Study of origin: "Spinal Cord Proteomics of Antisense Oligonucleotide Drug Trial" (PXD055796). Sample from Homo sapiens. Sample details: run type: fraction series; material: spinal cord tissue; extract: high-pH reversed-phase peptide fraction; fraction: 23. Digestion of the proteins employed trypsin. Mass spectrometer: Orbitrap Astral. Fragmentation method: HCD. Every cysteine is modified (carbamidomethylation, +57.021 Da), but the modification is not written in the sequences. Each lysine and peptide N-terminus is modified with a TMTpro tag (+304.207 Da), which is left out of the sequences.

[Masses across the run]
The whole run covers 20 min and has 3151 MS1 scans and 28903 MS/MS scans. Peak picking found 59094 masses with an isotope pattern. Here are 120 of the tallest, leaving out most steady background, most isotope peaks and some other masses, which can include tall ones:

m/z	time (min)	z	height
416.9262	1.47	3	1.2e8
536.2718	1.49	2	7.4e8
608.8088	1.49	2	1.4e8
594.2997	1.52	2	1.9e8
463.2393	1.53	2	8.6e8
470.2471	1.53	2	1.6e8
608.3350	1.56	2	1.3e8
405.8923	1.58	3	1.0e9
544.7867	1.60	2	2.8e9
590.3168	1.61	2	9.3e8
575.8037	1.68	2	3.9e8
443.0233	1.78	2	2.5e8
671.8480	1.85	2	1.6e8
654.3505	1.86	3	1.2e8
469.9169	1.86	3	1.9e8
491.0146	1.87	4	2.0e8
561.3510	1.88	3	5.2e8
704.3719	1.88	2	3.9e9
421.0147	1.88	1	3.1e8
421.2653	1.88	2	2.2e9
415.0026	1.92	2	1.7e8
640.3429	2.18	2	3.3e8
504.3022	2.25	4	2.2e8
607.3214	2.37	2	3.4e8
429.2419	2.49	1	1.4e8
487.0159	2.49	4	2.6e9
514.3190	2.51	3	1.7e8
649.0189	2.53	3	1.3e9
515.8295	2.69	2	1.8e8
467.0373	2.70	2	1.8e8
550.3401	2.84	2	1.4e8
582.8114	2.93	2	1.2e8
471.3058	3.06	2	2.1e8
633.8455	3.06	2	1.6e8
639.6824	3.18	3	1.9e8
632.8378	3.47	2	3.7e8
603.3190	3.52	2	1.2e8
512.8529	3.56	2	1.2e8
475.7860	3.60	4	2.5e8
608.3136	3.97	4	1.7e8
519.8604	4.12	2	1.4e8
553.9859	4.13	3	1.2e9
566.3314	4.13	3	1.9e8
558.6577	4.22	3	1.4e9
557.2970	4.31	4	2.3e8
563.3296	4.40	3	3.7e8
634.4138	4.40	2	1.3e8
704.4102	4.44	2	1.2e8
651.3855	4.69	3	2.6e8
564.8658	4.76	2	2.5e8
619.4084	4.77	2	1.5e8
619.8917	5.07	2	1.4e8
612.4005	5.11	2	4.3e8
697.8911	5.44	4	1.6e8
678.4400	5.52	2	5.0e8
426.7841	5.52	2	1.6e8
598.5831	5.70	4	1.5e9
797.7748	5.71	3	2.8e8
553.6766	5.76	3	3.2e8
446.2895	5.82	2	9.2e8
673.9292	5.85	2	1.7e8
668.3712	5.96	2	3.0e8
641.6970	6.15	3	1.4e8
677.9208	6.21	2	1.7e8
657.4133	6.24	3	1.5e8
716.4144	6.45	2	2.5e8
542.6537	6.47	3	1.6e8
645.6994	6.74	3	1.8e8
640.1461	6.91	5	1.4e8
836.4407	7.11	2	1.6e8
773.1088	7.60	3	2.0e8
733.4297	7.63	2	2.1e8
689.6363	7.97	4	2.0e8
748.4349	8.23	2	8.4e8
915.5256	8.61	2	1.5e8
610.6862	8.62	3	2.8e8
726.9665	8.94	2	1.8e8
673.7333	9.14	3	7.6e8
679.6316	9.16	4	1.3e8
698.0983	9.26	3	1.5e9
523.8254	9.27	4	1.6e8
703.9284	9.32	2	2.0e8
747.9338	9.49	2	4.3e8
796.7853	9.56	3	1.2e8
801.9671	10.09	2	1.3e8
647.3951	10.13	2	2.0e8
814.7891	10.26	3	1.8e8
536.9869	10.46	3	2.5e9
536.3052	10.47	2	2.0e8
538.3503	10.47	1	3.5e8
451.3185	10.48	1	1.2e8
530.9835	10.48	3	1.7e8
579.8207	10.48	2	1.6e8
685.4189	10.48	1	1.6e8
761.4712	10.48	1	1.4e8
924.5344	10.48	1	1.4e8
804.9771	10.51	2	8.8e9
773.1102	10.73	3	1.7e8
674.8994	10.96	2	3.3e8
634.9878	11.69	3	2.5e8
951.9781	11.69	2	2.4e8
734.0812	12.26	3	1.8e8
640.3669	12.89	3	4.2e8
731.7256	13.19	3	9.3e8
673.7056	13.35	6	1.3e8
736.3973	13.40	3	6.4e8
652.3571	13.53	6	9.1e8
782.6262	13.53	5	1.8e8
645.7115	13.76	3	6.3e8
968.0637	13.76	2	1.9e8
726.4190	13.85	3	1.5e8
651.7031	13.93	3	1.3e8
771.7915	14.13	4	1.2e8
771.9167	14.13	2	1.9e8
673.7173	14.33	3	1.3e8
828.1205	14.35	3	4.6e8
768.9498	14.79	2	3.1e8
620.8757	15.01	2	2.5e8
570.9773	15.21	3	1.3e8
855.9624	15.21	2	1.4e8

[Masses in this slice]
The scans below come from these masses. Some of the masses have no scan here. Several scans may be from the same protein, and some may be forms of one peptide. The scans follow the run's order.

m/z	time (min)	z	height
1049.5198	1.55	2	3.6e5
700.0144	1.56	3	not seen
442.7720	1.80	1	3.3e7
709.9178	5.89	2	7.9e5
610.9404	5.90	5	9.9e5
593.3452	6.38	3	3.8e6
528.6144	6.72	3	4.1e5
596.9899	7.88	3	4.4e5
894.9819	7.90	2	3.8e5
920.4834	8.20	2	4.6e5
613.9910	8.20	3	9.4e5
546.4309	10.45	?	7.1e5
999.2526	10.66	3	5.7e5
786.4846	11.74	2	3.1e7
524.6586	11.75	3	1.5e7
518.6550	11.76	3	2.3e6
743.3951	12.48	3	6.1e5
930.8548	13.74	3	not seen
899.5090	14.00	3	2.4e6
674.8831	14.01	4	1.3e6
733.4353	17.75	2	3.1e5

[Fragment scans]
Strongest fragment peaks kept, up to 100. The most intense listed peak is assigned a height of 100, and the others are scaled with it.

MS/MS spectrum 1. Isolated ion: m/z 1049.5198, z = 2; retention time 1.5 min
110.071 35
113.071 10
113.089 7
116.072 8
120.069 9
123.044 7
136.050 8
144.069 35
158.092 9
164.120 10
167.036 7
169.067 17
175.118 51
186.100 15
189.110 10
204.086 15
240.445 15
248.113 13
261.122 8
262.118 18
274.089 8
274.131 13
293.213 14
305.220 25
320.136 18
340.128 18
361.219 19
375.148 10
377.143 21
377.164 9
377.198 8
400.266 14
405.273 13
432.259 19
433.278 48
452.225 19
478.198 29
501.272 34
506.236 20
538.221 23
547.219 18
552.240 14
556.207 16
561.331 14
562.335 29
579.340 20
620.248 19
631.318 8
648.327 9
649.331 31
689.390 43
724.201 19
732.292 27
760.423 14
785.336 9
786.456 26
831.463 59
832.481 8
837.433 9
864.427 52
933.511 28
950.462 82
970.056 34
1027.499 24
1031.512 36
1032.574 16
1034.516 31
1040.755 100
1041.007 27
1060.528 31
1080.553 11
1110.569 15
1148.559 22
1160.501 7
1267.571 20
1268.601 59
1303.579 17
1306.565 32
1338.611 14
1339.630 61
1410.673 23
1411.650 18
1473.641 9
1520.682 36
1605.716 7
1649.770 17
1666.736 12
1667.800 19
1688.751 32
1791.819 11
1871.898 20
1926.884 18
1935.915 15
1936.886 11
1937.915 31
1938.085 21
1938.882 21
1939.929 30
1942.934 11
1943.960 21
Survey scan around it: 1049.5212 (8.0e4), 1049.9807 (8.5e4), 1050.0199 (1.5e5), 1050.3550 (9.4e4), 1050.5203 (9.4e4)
Top candidate: QQQAATSESSQSEASVR 99%
Protein: E3 ubiquitin-protein ligase HUWE1 (HUWE1, Q7Z6Z7)
What each peak is:
158.092 y1-NH3
175.118 y1
361.219 y3
375.148 SEAS internal
405.273 a1
432.259 y4
433.278 b1
561.331 b2
648.327 y6
689.390 b3
760.423 b4
831.463 b5
950.462 y9
1041.007 p-NH3^2
1267.571 y12
1338.611 y13
1520.682 y15-NH3
1649.770 b13-NH3

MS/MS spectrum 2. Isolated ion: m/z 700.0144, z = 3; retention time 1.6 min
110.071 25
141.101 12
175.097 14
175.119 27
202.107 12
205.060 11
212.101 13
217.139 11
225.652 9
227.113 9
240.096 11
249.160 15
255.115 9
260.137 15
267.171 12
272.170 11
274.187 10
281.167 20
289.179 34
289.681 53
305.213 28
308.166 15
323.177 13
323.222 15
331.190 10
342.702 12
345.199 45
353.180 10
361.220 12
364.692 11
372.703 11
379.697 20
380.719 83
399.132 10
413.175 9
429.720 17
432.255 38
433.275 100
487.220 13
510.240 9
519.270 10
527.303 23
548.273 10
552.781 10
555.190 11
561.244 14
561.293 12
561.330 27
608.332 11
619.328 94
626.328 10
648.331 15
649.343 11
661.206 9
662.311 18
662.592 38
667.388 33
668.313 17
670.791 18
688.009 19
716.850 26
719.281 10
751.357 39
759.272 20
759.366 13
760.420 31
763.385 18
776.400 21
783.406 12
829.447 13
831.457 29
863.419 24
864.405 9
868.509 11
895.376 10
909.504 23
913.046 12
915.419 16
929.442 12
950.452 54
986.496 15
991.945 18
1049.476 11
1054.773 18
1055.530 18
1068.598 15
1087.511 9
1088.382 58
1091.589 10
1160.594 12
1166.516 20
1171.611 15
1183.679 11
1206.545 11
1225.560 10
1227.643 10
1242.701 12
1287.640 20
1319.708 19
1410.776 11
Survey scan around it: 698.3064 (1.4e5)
The same neutral mass as scan 1, in a different charge state and at about the same time. Shared peaks include scan 1's b2, b4, b5, y1, y3, y4, y6 and y9.
Top candidate: QQQAATSESSQSEASVR 99%
Protein: E3 ubiquitin-protein ligase HUWE1 (HUWE1, Q7Z6Z7)
What each peak is:
175.119 y1
274.187 y2
305.213 tag ion
361.220 y3
379.697 y7-H2O^2
432.255 y4
433.275 b1
561.293 y5
561.330 b2
648.331 y6
759.366 y7-NH3
760.420 b4
776.400 y7
831.457 b5
863.419 y8
950.452 y9
1166.516 y11

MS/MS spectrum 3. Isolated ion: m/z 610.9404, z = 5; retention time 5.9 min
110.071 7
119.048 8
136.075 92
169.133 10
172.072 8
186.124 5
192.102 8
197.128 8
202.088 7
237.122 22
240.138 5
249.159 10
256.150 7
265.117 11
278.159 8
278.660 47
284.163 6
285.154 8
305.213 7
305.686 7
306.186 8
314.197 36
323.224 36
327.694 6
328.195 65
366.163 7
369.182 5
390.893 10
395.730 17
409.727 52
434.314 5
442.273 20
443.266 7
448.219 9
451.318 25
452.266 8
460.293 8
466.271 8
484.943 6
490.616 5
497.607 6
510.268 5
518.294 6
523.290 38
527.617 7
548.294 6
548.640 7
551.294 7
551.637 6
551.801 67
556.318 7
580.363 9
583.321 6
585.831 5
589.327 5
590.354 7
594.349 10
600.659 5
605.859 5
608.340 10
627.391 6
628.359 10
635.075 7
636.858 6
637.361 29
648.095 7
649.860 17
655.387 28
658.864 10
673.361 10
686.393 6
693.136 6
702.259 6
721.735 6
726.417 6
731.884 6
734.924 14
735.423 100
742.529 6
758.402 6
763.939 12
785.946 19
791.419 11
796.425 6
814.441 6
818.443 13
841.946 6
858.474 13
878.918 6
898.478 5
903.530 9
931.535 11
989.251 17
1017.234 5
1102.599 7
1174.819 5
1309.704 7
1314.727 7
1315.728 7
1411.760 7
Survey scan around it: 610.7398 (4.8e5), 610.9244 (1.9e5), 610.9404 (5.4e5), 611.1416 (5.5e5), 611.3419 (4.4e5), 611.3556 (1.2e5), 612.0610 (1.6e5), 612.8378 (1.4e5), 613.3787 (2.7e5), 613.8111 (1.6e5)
Top candidate: not identified

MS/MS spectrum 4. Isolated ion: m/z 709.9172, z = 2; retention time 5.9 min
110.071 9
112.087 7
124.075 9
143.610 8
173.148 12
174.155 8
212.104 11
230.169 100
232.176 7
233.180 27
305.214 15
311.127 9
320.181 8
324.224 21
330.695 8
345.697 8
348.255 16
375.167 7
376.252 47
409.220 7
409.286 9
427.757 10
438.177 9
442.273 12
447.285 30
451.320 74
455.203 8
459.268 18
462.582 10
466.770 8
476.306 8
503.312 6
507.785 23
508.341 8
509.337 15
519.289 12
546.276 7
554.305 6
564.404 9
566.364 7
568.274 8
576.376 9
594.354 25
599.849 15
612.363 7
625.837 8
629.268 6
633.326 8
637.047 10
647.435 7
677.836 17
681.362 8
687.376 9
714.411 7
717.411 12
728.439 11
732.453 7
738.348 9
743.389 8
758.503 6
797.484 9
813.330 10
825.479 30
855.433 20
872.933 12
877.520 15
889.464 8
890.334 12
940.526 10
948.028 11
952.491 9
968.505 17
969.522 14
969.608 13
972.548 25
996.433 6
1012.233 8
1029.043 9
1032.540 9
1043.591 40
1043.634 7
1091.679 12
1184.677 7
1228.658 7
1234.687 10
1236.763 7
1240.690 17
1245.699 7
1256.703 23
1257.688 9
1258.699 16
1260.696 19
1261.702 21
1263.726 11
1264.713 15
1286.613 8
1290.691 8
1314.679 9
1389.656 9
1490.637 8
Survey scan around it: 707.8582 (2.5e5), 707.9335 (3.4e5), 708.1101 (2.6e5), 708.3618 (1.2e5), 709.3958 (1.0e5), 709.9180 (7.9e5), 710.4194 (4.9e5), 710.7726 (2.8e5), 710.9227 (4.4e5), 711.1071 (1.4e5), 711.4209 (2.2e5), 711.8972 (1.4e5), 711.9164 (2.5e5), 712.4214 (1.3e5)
Top candidate: AAFTCIK 95%
Protein: E3 ubiquitin-protein ligase HUWE1 (HUWE1, Q7Z6Z7)
What each peak is:
305.214 tag ion
348.255 a1
375.167 TCI internal
376.252 b1
447.285 b2
451.320 y1
564.404 y2
566.364 a3
594.354 b3
825.479 y4
855.433 b5
940.526 a6
968.505 b6
972.548 y5
1043.591 y6

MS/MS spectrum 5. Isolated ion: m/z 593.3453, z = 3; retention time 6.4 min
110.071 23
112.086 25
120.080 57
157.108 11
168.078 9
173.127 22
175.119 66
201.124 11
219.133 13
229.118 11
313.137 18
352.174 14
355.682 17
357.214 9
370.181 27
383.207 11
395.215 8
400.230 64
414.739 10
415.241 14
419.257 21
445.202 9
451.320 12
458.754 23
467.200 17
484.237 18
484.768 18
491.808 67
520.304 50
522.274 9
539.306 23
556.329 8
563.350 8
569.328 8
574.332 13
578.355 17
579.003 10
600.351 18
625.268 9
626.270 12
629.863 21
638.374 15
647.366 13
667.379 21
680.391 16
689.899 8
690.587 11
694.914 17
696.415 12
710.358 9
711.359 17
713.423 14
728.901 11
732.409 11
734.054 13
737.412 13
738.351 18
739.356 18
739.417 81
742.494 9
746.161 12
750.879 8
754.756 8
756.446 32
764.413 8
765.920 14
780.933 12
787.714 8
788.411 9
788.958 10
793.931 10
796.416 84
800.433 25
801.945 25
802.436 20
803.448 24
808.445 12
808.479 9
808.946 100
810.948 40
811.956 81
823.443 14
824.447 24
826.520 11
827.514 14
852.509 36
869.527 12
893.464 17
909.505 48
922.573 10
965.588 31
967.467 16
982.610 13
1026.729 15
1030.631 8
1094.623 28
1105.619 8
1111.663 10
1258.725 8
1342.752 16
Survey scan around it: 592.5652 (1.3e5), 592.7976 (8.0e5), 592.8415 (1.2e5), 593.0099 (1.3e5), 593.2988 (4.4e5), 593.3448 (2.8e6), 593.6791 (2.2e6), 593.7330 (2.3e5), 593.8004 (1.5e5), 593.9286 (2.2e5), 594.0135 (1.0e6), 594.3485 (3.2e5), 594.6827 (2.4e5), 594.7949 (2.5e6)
Top candidate: NTFELITVRPQR 99%
Protein: Anillin (ANLN, Q9NQW6)
What each peak is:
112.086 imm(R-NH3)
120.080 imm(F)
157.108 y1-H2O
173.127 TV-CO internal
175.119 y1
201.124 TV internal
383.207 y3-NH3
400.230 y3
419.257 b1
491.808 y8^2
520.304 b2
539.306 y4-NH3
556.329 y4
629.863 y10^2
638.374 y5-NH3
667.379 b3
680.391 y11^2
689.899 b9^2
739.417 y6-NH3
756.446 y6
793.931 b11-NH3^2
796.416 b4
852.509 y7-NH3
869.527 y7
909.505 b5
965.588 y8-NH3
982.610 y8
1094.623 y9-NH3
1105.619 b7-H2O
1111.663 y9
1258.725 y10
1342.752 y11-NH3

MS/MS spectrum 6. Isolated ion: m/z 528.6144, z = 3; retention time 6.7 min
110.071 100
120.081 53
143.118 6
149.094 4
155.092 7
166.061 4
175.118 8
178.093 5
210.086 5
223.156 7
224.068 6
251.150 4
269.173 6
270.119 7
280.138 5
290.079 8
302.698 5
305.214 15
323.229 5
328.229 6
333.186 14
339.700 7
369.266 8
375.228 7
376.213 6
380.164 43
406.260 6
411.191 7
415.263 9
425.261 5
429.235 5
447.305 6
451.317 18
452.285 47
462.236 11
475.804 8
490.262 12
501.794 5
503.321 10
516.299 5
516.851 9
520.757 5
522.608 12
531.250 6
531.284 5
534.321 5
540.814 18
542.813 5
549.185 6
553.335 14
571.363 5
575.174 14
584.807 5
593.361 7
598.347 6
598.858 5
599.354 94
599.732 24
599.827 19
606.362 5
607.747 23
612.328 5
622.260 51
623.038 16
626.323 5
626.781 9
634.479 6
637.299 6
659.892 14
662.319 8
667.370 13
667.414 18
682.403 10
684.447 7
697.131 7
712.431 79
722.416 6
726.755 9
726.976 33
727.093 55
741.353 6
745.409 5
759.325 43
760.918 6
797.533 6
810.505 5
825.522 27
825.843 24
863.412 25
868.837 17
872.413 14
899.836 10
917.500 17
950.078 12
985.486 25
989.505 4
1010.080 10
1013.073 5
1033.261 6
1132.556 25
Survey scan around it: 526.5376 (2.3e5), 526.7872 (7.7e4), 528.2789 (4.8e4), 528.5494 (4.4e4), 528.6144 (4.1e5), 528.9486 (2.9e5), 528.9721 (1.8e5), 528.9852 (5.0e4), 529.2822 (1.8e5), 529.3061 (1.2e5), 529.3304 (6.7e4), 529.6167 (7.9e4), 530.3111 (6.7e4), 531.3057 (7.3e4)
Top candidate: FFLIHCEGTR 99%
Protein: 1-acyl-sn-glycerol-3-phosphate acyltransferase delta (AGPAT4, Q9NRZ5)
What each peak is:
110.071 imm(H)
120.081 imm(F)
175.118 y1
223.156 IH-CO internal
251.150 IH internal
290.079 CE internal
305.214 tag ion
333.186 y3
380.164 y6^2
452.285 b1
462.236 y4
522.608 p-H2O^3
571.363 a2
599.354 b2
622.260 y5
626.323 b7^2
684.447 a3
712.431 b3
759.325 y6
825.522 b4
872.413 y7
985.486 y8
1132.556 y9

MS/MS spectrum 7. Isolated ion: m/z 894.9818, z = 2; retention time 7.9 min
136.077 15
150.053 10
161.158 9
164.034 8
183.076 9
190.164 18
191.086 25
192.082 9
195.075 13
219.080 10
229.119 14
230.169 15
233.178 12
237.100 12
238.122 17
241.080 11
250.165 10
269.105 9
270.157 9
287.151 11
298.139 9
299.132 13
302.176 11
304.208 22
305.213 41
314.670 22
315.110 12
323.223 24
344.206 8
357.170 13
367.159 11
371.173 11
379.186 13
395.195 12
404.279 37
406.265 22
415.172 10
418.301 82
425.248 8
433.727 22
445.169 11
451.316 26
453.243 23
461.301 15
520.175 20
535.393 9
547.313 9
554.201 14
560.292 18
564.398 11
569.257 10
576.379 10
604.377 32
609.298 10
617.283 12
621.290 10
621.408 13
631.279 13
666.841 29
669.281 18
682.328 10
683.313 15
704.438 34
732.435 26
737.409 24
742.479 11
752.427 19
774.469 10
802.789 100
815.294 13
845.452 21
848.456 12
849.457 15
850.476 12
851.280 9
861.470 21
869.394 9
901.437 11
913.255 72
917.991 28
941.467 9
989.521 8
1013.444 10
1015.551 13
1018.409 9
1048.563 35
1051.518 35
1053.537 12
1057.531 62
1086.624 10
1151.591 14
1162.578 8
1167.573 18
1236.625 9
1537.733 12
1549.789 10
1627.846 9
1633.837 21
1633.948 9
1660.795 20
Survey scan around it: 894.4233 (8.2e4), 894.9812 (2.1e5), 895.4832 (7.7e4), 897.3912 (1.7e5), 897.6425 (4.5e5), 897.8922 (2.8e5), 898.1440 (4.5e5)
Top candidate: LWQPDACYK 98%
Protein: Anillin (ANLN, Q9NQW6)
What each peak is:
136.077 imm(Y)
305.213 tag ion
418.301 b1
451.316 y1
576.379 a2
604.377 b2
704.438 a3
732.435 b3
845.452 y4
1015.551 b6
1057.531 y6
1167.573 y7-H2O

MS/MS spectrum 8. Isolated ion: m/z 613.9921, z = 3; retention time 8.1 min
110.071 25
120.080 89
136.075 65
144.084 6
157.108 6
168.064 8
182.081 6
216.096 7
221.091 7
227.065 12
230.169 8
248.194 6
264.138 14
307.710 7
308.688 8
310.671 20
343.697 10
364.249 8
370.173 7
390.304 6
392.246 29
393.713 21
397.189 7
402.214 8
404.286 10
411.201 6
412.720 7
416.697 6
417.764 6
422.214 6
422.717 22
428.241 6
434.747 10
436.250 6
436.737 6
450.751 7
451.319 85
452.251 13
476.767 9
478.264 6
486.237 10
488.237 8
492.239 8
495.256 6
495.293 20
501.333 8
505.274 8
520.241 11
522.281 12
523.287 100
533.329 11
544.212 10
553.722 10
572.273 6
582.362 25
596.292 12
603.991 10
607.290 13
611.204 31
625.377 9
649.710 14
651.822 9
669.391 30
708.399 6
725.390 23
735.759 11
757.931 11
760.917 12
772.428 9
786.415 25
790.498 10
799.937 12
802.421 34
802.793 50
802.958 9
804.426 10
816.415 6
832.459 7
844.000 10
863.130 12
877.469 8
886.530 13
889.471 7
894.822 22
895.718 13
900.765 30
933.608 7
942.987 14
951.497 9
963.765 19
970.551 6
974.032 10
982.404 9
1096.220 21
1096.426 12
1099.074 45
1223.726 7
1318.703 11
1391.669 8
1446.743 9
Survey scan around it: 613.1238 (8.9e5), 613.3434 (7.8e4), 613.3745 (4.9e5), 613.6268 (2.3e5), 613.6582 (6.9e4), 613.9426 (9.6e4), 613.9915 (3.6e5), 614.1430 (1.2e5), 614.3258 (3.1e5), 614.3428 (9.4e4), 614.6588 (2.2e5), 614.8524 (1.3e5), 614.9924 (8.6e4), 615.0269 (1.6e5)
Top candidate: SMPPSFGYSMK 99%
Protein: Integrin alpha-V (ITGAV, P06756)
What each peak is:
120.080 imm(F)
136.075 imm(Y)
364.249 a1
392.246 b1
436.737 y5-NH3^2
451.319 y1
486.237 PPSFG internal
495.293 a2
505.274 b2-H2O
523.287 b2
582.362 y2
669.391 y3
786.415 b5-H2O
804.426 b5
832.459 y4
889.471 y5
951.497 b6

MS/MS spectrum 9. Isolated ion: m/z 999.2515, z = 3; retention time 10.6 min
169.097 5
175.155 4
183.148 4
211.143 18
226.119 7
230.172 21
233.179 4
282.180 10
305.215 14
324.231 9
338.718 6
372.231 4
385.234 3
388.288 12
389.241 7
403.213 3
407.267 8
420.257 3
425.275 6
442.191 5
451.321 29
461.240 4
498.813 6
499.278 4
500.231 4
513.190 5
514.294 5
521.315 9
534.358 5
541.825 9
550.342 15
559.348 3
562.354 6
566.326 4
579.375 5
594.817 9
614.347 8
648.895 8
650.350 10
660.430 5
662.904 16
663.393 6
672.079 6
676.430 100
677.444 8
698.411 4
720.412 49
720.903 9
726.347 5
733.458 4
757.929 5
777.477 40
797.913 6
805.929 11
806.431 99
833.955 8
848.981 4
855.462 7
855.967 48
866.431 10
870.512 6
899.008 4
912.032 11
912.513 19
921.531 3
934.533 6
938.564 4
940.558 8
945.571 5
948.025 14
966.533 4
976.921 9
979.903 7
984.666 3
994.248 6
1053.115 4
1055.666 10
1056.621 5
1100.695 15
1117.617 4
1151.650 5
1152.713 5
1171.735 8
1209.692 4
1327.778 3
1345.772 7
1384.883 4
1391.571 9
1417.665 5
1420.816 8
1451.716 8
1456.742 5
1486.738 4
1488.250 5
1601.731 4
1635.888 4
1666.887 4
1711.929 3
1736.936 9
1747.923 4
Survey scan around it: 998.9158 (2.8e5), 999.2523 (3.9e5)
Top candidate: NFTKPQDGDVIAPLITPQK via the M+1 peak 99%
Protein: Deoxynucleoside triphosphate triphosphohydrolase SAMHD1 (SAMHD1, Q9Y3Z3)
What each peak is:
169.097 AP internal
183.148 PL-CO internal
211.143 PL internal
226.119 PQ internal
282.180 IAP internal
305.215 tag ion
324.231 PLI internal
338.718 y3^2
389.241 y4^2
425.275 PLIT internal
451.321 y1
513.190 PQDGD internal
534.358 TK internal
541.825 b4-NH3^2
550.342 b4^2
562.354 y2-NH3
566.326 b2
579.375 y2
650.350 b3-NH3
662.904 b6^2
676.430 y3
720.412 b7^2
777.477 y4
797.913 b9-NH3^2
806.431 b9^2
855.967 b10^2
912.513 b11^2
948.025 b12^2
1053.115 b14^2
1100.695 y7
1151.650 b16-NH3^2
1171.735 y8

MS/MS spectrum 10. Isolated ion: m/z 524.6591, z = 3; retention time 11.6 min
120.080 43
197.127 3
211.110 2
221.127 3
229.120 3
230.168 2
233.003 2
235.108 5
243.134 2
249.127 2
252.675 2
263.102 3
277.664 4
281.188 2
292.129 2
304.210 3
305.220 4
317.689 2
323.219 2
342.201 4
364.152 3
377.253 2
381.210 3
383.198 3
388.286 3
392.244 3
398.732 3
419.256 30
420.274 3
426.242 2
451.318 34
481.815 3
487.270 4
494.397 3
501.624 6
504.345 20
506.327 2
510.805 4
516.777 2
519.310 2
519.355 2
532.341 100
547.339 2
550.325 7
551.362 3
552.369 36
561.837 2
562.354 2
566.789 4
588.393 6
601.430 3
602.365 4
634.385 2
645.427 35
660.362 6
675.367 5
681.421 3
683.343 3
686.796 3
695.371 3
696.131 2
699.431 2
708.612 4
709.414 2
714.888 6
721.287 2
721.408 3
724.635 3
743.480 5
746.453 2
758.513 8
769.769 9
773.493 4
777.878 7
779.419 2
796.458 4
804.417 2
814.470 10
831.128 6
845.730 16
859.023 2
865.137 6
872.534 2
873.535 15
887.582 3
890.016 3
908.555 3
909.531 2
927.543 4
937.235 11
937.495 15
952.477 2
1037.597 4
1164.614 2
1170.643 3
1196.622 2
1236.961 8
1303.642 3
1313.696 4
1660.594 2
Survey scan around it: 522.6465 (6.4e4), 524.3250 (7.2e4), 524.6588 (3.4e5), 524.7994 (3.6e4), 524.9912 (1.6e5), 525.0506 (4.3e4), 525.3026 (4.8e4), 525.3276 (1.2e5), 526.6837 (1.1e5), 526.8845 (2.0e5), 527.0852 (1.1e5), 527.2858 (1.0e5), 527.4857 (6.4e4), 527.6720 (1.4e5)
Top candidate: NILIDFTK 99%
Protein: Hexokinase-1 (HK1, P19367) (or a close relative)
What each peak is:
120.080 imm(F)
229.120 ID internal
235.108 DF-CO internal
263.102 DF internal
342.201 LID internal
364.152 DFT internal
398.732 y4-H2O^2
419.256 b1
451.318 y1
504.345 a2
532.341 b2
552.369 y2
645.427 b3
681.421 y3-H2O
699.431 y3
758.513 b4
796.458 y4-H2O
814.470 y4
873.535 b5
909.531 y5-H2O
927.543 y5

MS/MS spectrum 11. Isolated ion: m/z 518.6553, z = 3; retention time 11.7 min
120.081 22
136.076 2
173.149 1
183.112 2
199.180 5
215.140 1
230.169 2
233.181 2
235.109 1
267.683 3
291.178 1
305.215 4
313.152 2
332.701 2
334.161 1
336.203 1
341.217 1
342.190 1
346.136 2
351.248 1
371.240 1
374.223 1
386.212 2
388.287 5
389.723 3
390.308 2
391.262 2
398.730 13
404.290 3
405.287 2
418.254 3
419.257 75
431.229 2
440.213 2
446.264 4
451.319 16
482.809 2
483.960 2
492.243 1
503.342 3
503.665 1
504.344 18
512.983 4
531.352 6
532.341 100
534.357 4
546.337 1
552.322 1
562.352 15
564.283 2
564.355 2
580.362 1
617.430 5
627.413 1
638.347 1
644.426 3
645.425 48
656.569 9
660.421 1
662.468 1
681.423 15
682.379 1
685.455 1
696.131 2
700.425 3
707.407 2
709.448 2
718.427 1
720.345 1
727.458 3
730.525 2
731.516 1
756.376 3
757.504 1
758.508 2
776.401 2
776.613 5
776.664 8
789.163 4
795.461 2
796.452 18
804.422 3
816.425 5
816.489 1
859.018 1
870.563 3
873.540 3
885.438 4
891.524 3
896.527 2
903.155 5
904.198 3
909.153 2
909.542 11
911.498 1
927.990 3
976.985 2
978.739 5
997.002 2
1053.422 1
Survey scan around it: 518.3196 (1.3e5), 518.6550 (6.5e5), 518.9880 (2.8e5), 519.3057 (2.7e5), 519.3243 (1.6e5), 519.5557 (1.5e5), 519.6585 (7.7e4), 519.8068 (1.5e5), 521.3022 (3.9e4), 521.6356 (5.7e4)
Relative to scan 10, this peptide measures about 18.01 Da lighter. Recurring here: that scan's b1, b2, b3, b4, b5 and y1. Moved by the same mass: scan 10's y2 to 534.357, y3 to 681.423, y4 to 796.452, y5 to 909.542.
Top candidate: NILIDFT(-18.01)K 90%
Protein: Hexokinase-1 (HK1, P19367) (or a close relative)
What each peak is:
120.081 imm(F)
267.683 y2^2
305.215 tag ion
332.701 y3-NH3^2
341.217 y3^2
389.723 y4-H2O^2
391.262 a1
398.730 y4^2
419.257 b1
446.264 y5-H2O^2
451.319 y1
504.344 a2
512.983 p-NH3^3
532.341 b2
534.357 y2
617.430 a3
627.413 b3-H2O
645.425 b3
681.423 y3
758.508 b4
796.452 y4
873.540 b5
891.524 y5-H2O
909.542 y5

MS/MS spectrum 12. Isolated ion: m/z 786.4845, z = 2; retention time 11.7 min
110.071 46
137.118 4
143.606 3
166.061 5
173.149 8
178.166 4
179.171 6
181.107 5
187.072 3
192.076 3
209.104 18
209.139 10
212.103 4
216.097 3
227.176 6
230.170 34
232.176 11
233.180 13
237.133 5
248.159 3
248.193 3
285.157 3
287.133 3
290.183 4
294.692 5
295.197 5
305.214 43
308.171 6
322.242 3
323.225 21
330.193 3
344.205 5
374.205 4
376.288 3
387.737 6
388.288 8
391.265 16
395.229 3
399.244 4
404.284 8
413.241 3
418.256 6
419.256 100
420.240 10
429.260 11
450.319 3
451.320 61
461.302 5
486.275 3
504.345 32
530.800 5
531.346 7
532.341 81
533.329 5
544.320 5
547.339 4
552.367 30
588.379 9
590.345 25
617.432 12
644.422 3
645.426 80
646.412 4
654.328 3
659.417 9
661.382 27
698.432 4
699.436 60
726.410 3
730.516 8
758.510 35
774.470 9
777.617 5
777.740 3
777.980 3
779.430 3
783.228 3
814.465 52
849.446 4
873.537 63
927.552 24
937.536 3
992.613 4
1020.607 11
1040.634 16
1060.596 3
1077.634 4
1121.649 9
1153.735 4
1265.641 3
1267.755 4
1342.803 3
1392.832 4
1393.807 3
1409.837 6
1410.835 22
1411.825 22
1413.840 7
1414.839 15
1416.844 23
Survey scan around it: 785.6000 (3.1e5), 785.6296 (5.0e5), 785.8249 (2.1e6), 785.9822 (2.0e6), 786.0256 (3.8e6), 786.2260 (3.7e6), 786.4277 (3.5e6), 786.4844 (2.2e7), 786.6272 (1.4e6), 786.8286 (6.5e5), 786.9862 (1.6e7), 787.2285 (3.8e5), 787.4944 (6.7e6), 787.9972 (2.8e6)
Same neutral mass as scan 10, at another charge and at about the same time. The peaks in common include that scan's b3, b4, b5, y1, y2, y3, y4 and y5.
Top candidate: NILIDFTK 99%
Protein: Hexokinase-1 (HK1, P19367) (or a close relative)
What each peak is:
227.176 IL internal
305.214 tag ion
391.265 a1
419.256 b1
451.320 y1
504.345 a2
532.341 b2
552.367 y2
617.432 a3
645.426 b3
699.436 y3
730.516 a4
758.510 b4
777.980 p-NH3^2
814.465 y4
873.537 b5
927.552 y5
992.613 a6
1020.607 b6
1040.634 y6
1121.649 b7

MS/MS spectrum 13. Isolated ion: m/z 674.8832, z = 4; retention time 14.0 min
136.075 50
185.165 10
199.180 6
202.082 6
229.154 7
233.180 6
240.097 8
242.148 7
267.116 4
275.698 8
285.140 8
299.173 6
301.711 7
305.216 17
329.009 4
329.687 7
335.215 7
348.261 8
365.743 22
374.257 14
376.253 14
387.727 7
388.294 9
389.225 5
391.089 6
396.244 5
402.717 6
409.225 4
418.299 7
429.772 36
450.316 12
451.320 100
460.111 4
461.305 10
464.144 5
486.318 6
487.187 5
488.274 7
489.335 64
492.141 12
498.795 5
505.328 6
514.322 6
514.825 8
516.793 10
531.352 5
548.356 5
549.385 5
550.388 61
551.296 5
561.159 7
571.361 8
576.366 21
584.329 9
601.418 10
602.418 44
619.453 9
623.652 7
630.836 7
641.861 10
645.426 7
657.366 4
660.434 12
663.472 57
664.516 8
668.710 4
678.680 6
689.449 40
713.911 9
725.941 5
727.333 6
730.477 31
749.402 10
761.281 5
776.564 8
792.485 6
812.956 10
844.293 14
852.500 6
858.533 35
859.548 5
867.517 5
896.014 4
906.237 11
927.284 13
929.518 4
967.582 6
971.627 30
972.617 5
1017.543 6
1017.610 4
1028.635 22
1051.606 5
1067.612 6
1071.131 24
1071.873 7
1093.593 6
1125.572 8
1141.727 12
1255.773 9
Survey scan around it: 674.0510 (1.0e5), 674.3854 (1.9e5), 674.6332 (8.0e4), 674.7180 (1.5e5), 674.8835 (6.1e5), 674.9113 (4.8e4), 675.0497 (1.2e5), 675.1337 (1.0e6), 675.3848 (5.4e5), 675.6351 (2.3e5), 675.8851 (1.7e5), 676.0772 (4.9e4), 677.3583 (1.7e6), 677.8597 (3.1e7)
Top candidate: AILQQLGLNSTCDDSILVK 99%
Protein: Hexokinase-1 (HK1, P19367)
What each peak is:
275.698 y2^2
299.173 QLG internal
305.216 tag ion
348.261 a1
376.253 b1
391.089 CDD internal
451.320 y1
464.144 STCD internal
489.335 b2
492.141 TCDD internal
550.388 y2
602.418 b3
663.472 y3
730.477 b4
776.564 y4
858.533 b5
971.627 b6
1028.635 b7
1141.727 b8
1255.773 b9

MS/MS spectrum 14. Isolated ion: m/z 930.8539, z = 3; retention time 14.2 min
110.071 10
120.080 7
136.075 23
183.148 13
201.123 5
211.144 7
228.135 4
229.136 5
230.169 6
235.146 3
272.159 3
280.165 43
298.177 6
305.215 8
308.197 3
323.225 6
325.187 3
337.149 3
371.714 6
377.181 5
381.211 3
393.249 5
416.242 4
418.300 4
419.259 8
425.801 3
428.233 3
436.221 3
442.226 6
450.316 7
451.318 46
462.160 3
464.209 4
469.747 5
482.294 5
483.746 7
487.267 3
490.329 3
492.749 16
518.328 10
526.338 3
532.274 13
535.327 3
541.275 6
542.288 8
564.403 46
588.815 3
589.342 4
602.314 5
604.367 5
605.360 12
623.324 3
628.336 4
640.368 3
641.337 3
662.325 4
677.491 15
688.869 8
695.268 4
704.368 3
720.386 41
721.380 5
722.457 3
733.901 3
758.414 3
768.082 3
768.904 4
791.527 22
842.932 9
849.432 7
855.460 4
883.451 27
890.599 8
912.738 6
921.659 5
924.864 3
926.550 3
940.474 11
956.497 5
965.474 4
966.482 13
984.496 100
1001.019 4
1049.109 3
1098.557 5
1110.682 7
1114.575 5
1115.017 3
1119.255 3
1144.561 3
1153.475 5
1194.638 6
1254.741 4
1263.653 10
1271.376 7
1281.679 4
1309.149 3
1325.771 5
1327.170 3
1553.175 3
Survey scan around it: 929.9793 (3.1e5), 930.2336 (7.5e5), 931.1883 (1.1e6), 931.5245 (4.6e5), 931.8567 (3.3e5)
Top candidate: NVSDYTPLSLAASGGYVNIIK 99%
Protein: Ankyrin repeat and KH domain-containing protein 1 (ANKHD1, Q8IWZ3) (or a close relative)
What each peak is:
136.075 imm(Y)
183.148 PL-CO internal
201.123 LS internal
211.144 PL internal
228.135 NI internal
272.159 SLA internal
280.165 PLS-H2O internal
298.177 PLS internal
305.215 tag ion
377.181 YVN internal
419.259 b1
451.318 y1
490.329 a2
518.328 b2
564.403 y2
605.360 b3
677.491 y3
720.386 b4
758.414 y19^3
791.527 y4
855.460 a5
883.451 b5
890.599 y5
924.864 p-H2O^3
956.497 a6
966.482 b6-H2O
984.496 b6
1110.682 y7
1194.638 b8
1254.741 y9
1263.653 b9-H2O
1281.679 b9
1325.771 y10

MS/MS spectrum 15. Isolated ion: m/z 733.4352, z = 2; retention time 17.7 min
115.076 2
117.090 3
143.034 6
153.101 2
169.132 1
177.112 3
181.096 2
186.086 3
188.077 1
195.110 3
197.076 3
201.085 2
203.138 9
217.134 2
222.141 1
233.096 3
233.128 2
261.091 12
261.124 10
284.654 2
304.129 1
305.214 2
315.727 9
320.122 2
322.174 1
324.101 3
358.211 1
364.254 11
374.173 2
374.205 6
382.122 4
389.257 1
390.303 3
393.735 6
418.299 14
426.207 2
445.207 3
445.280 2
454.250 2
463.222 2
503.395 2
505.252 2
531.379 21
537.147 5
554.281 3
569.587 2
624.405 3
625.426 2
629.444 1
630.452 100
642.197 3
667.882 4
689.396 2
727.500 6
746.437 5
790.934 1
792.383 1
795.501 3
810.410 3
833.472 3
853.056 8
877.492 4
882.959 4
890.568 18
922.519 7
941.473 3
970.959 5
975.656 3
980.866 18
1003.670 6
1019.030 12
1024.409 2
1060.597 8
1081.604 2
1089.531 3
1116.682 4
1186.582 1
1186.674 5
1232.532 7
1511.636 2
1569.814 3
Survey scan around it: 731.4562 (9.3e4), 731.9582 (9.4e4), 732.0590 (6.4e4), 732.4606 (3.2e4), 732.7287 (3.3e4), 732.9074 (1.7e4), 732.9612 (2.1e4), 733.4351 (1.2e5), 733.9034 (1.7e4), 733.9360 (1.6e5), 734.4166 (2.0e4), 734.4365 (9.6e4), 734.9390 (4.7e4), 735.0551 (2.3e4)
Top candidate: LLVPYLMEAI 99%
Protein: Hydroxyacyl-coenzyme A dehydrogenase, mitochondrial (HADH, Q16836)
What each peak is:
201.085 EA internal
203.138 y2
233.096 ME-CO internal
233.128 PY-CO internal
261.091 ME internal
261.124 PY internal
305.214 tag ion
374.173 LME internal
374.205 PYL internal
390.303 a1
418.299 b1
445.207 y4-H2O
463.222 y4
503.395 a2
505.252 PYLM internal
531.379 b2
630.452 b3
727.500 b4
890.568 b5
975.656 a6
1003.670 b6
1116.682 b7-H2O

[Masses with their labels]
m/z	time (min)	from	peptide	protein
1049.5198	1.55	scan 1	QQQAATSESSQSEASVR	HUWE1
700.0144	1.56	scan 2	QQQAATSESSQSEASVR	HUWE1
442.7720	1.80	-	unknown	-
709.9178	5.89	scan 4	AAFTCIK	HUWE1
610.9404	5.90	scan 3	unknown	-
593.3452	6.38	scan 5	NTFELITVRPQR	ANLN
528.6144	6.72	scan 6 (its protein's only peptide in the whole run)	FFLIHCEGTR	AGPAT4 (rests on one peptide)
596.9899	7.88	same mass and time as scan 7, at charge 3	LWQPDACYK	ANLN
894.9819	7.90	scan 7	LWQPDACYK	ANLN
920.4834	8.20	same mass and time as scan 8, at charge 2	SMPPSFGYSMK	ITGAV
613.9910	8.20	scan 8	SMPPSFGYSMK	ITGAV
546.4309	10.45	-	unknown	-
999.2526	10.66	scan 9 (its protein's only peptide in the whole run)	NFTKPQDGDVIAPLITPQK via the M+1 peak	SAMHD1 (rests on one peptide)
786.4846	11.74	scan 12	NILIDFTK	HK1 (or a close relative)
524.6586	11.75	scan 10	NILIDFTK	HK1 (or a close relative)
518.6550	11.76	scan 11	NILIDFT(-18.01)K	HK1 (or a close relative)
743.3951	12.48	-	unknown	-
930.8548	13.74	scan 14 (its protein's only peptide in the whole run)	NVSDYTPLSLAASGGYVNIIK	ANKHD1 (or a close relative) (rests on one peptide)
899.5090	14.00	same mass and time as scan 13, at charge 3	AILQQLGLNSTCDDSILVK	HK1
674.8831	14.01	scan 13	AILQQLGLNSTCDDSILVK	HK1
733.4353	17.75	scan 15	LLVPYLMEAI	HADH

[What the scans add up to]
- Scans 1, 2 and 4: 2 peptides of E3 ubiquitin-protein ligase HUWE1 (HUWE1, Q7Z6Z7). These scans cover residues 1248-1254 and 3788-3804 of its 4374 residues.
- Scans 5 and 7: 2 peptides of Anillin (ANLN, Q9NQW6). These scans cover residues 1054-1065 and 1111-1119 of its 1124 residues.
- Scans 10, 11, 12 and 13: 2 peptides of Hexokinase-1 (HK1, P19367). These scans cover residues 756-763 and 802-820 of its 917 residues. 1 of the peptides could also come from a close relative.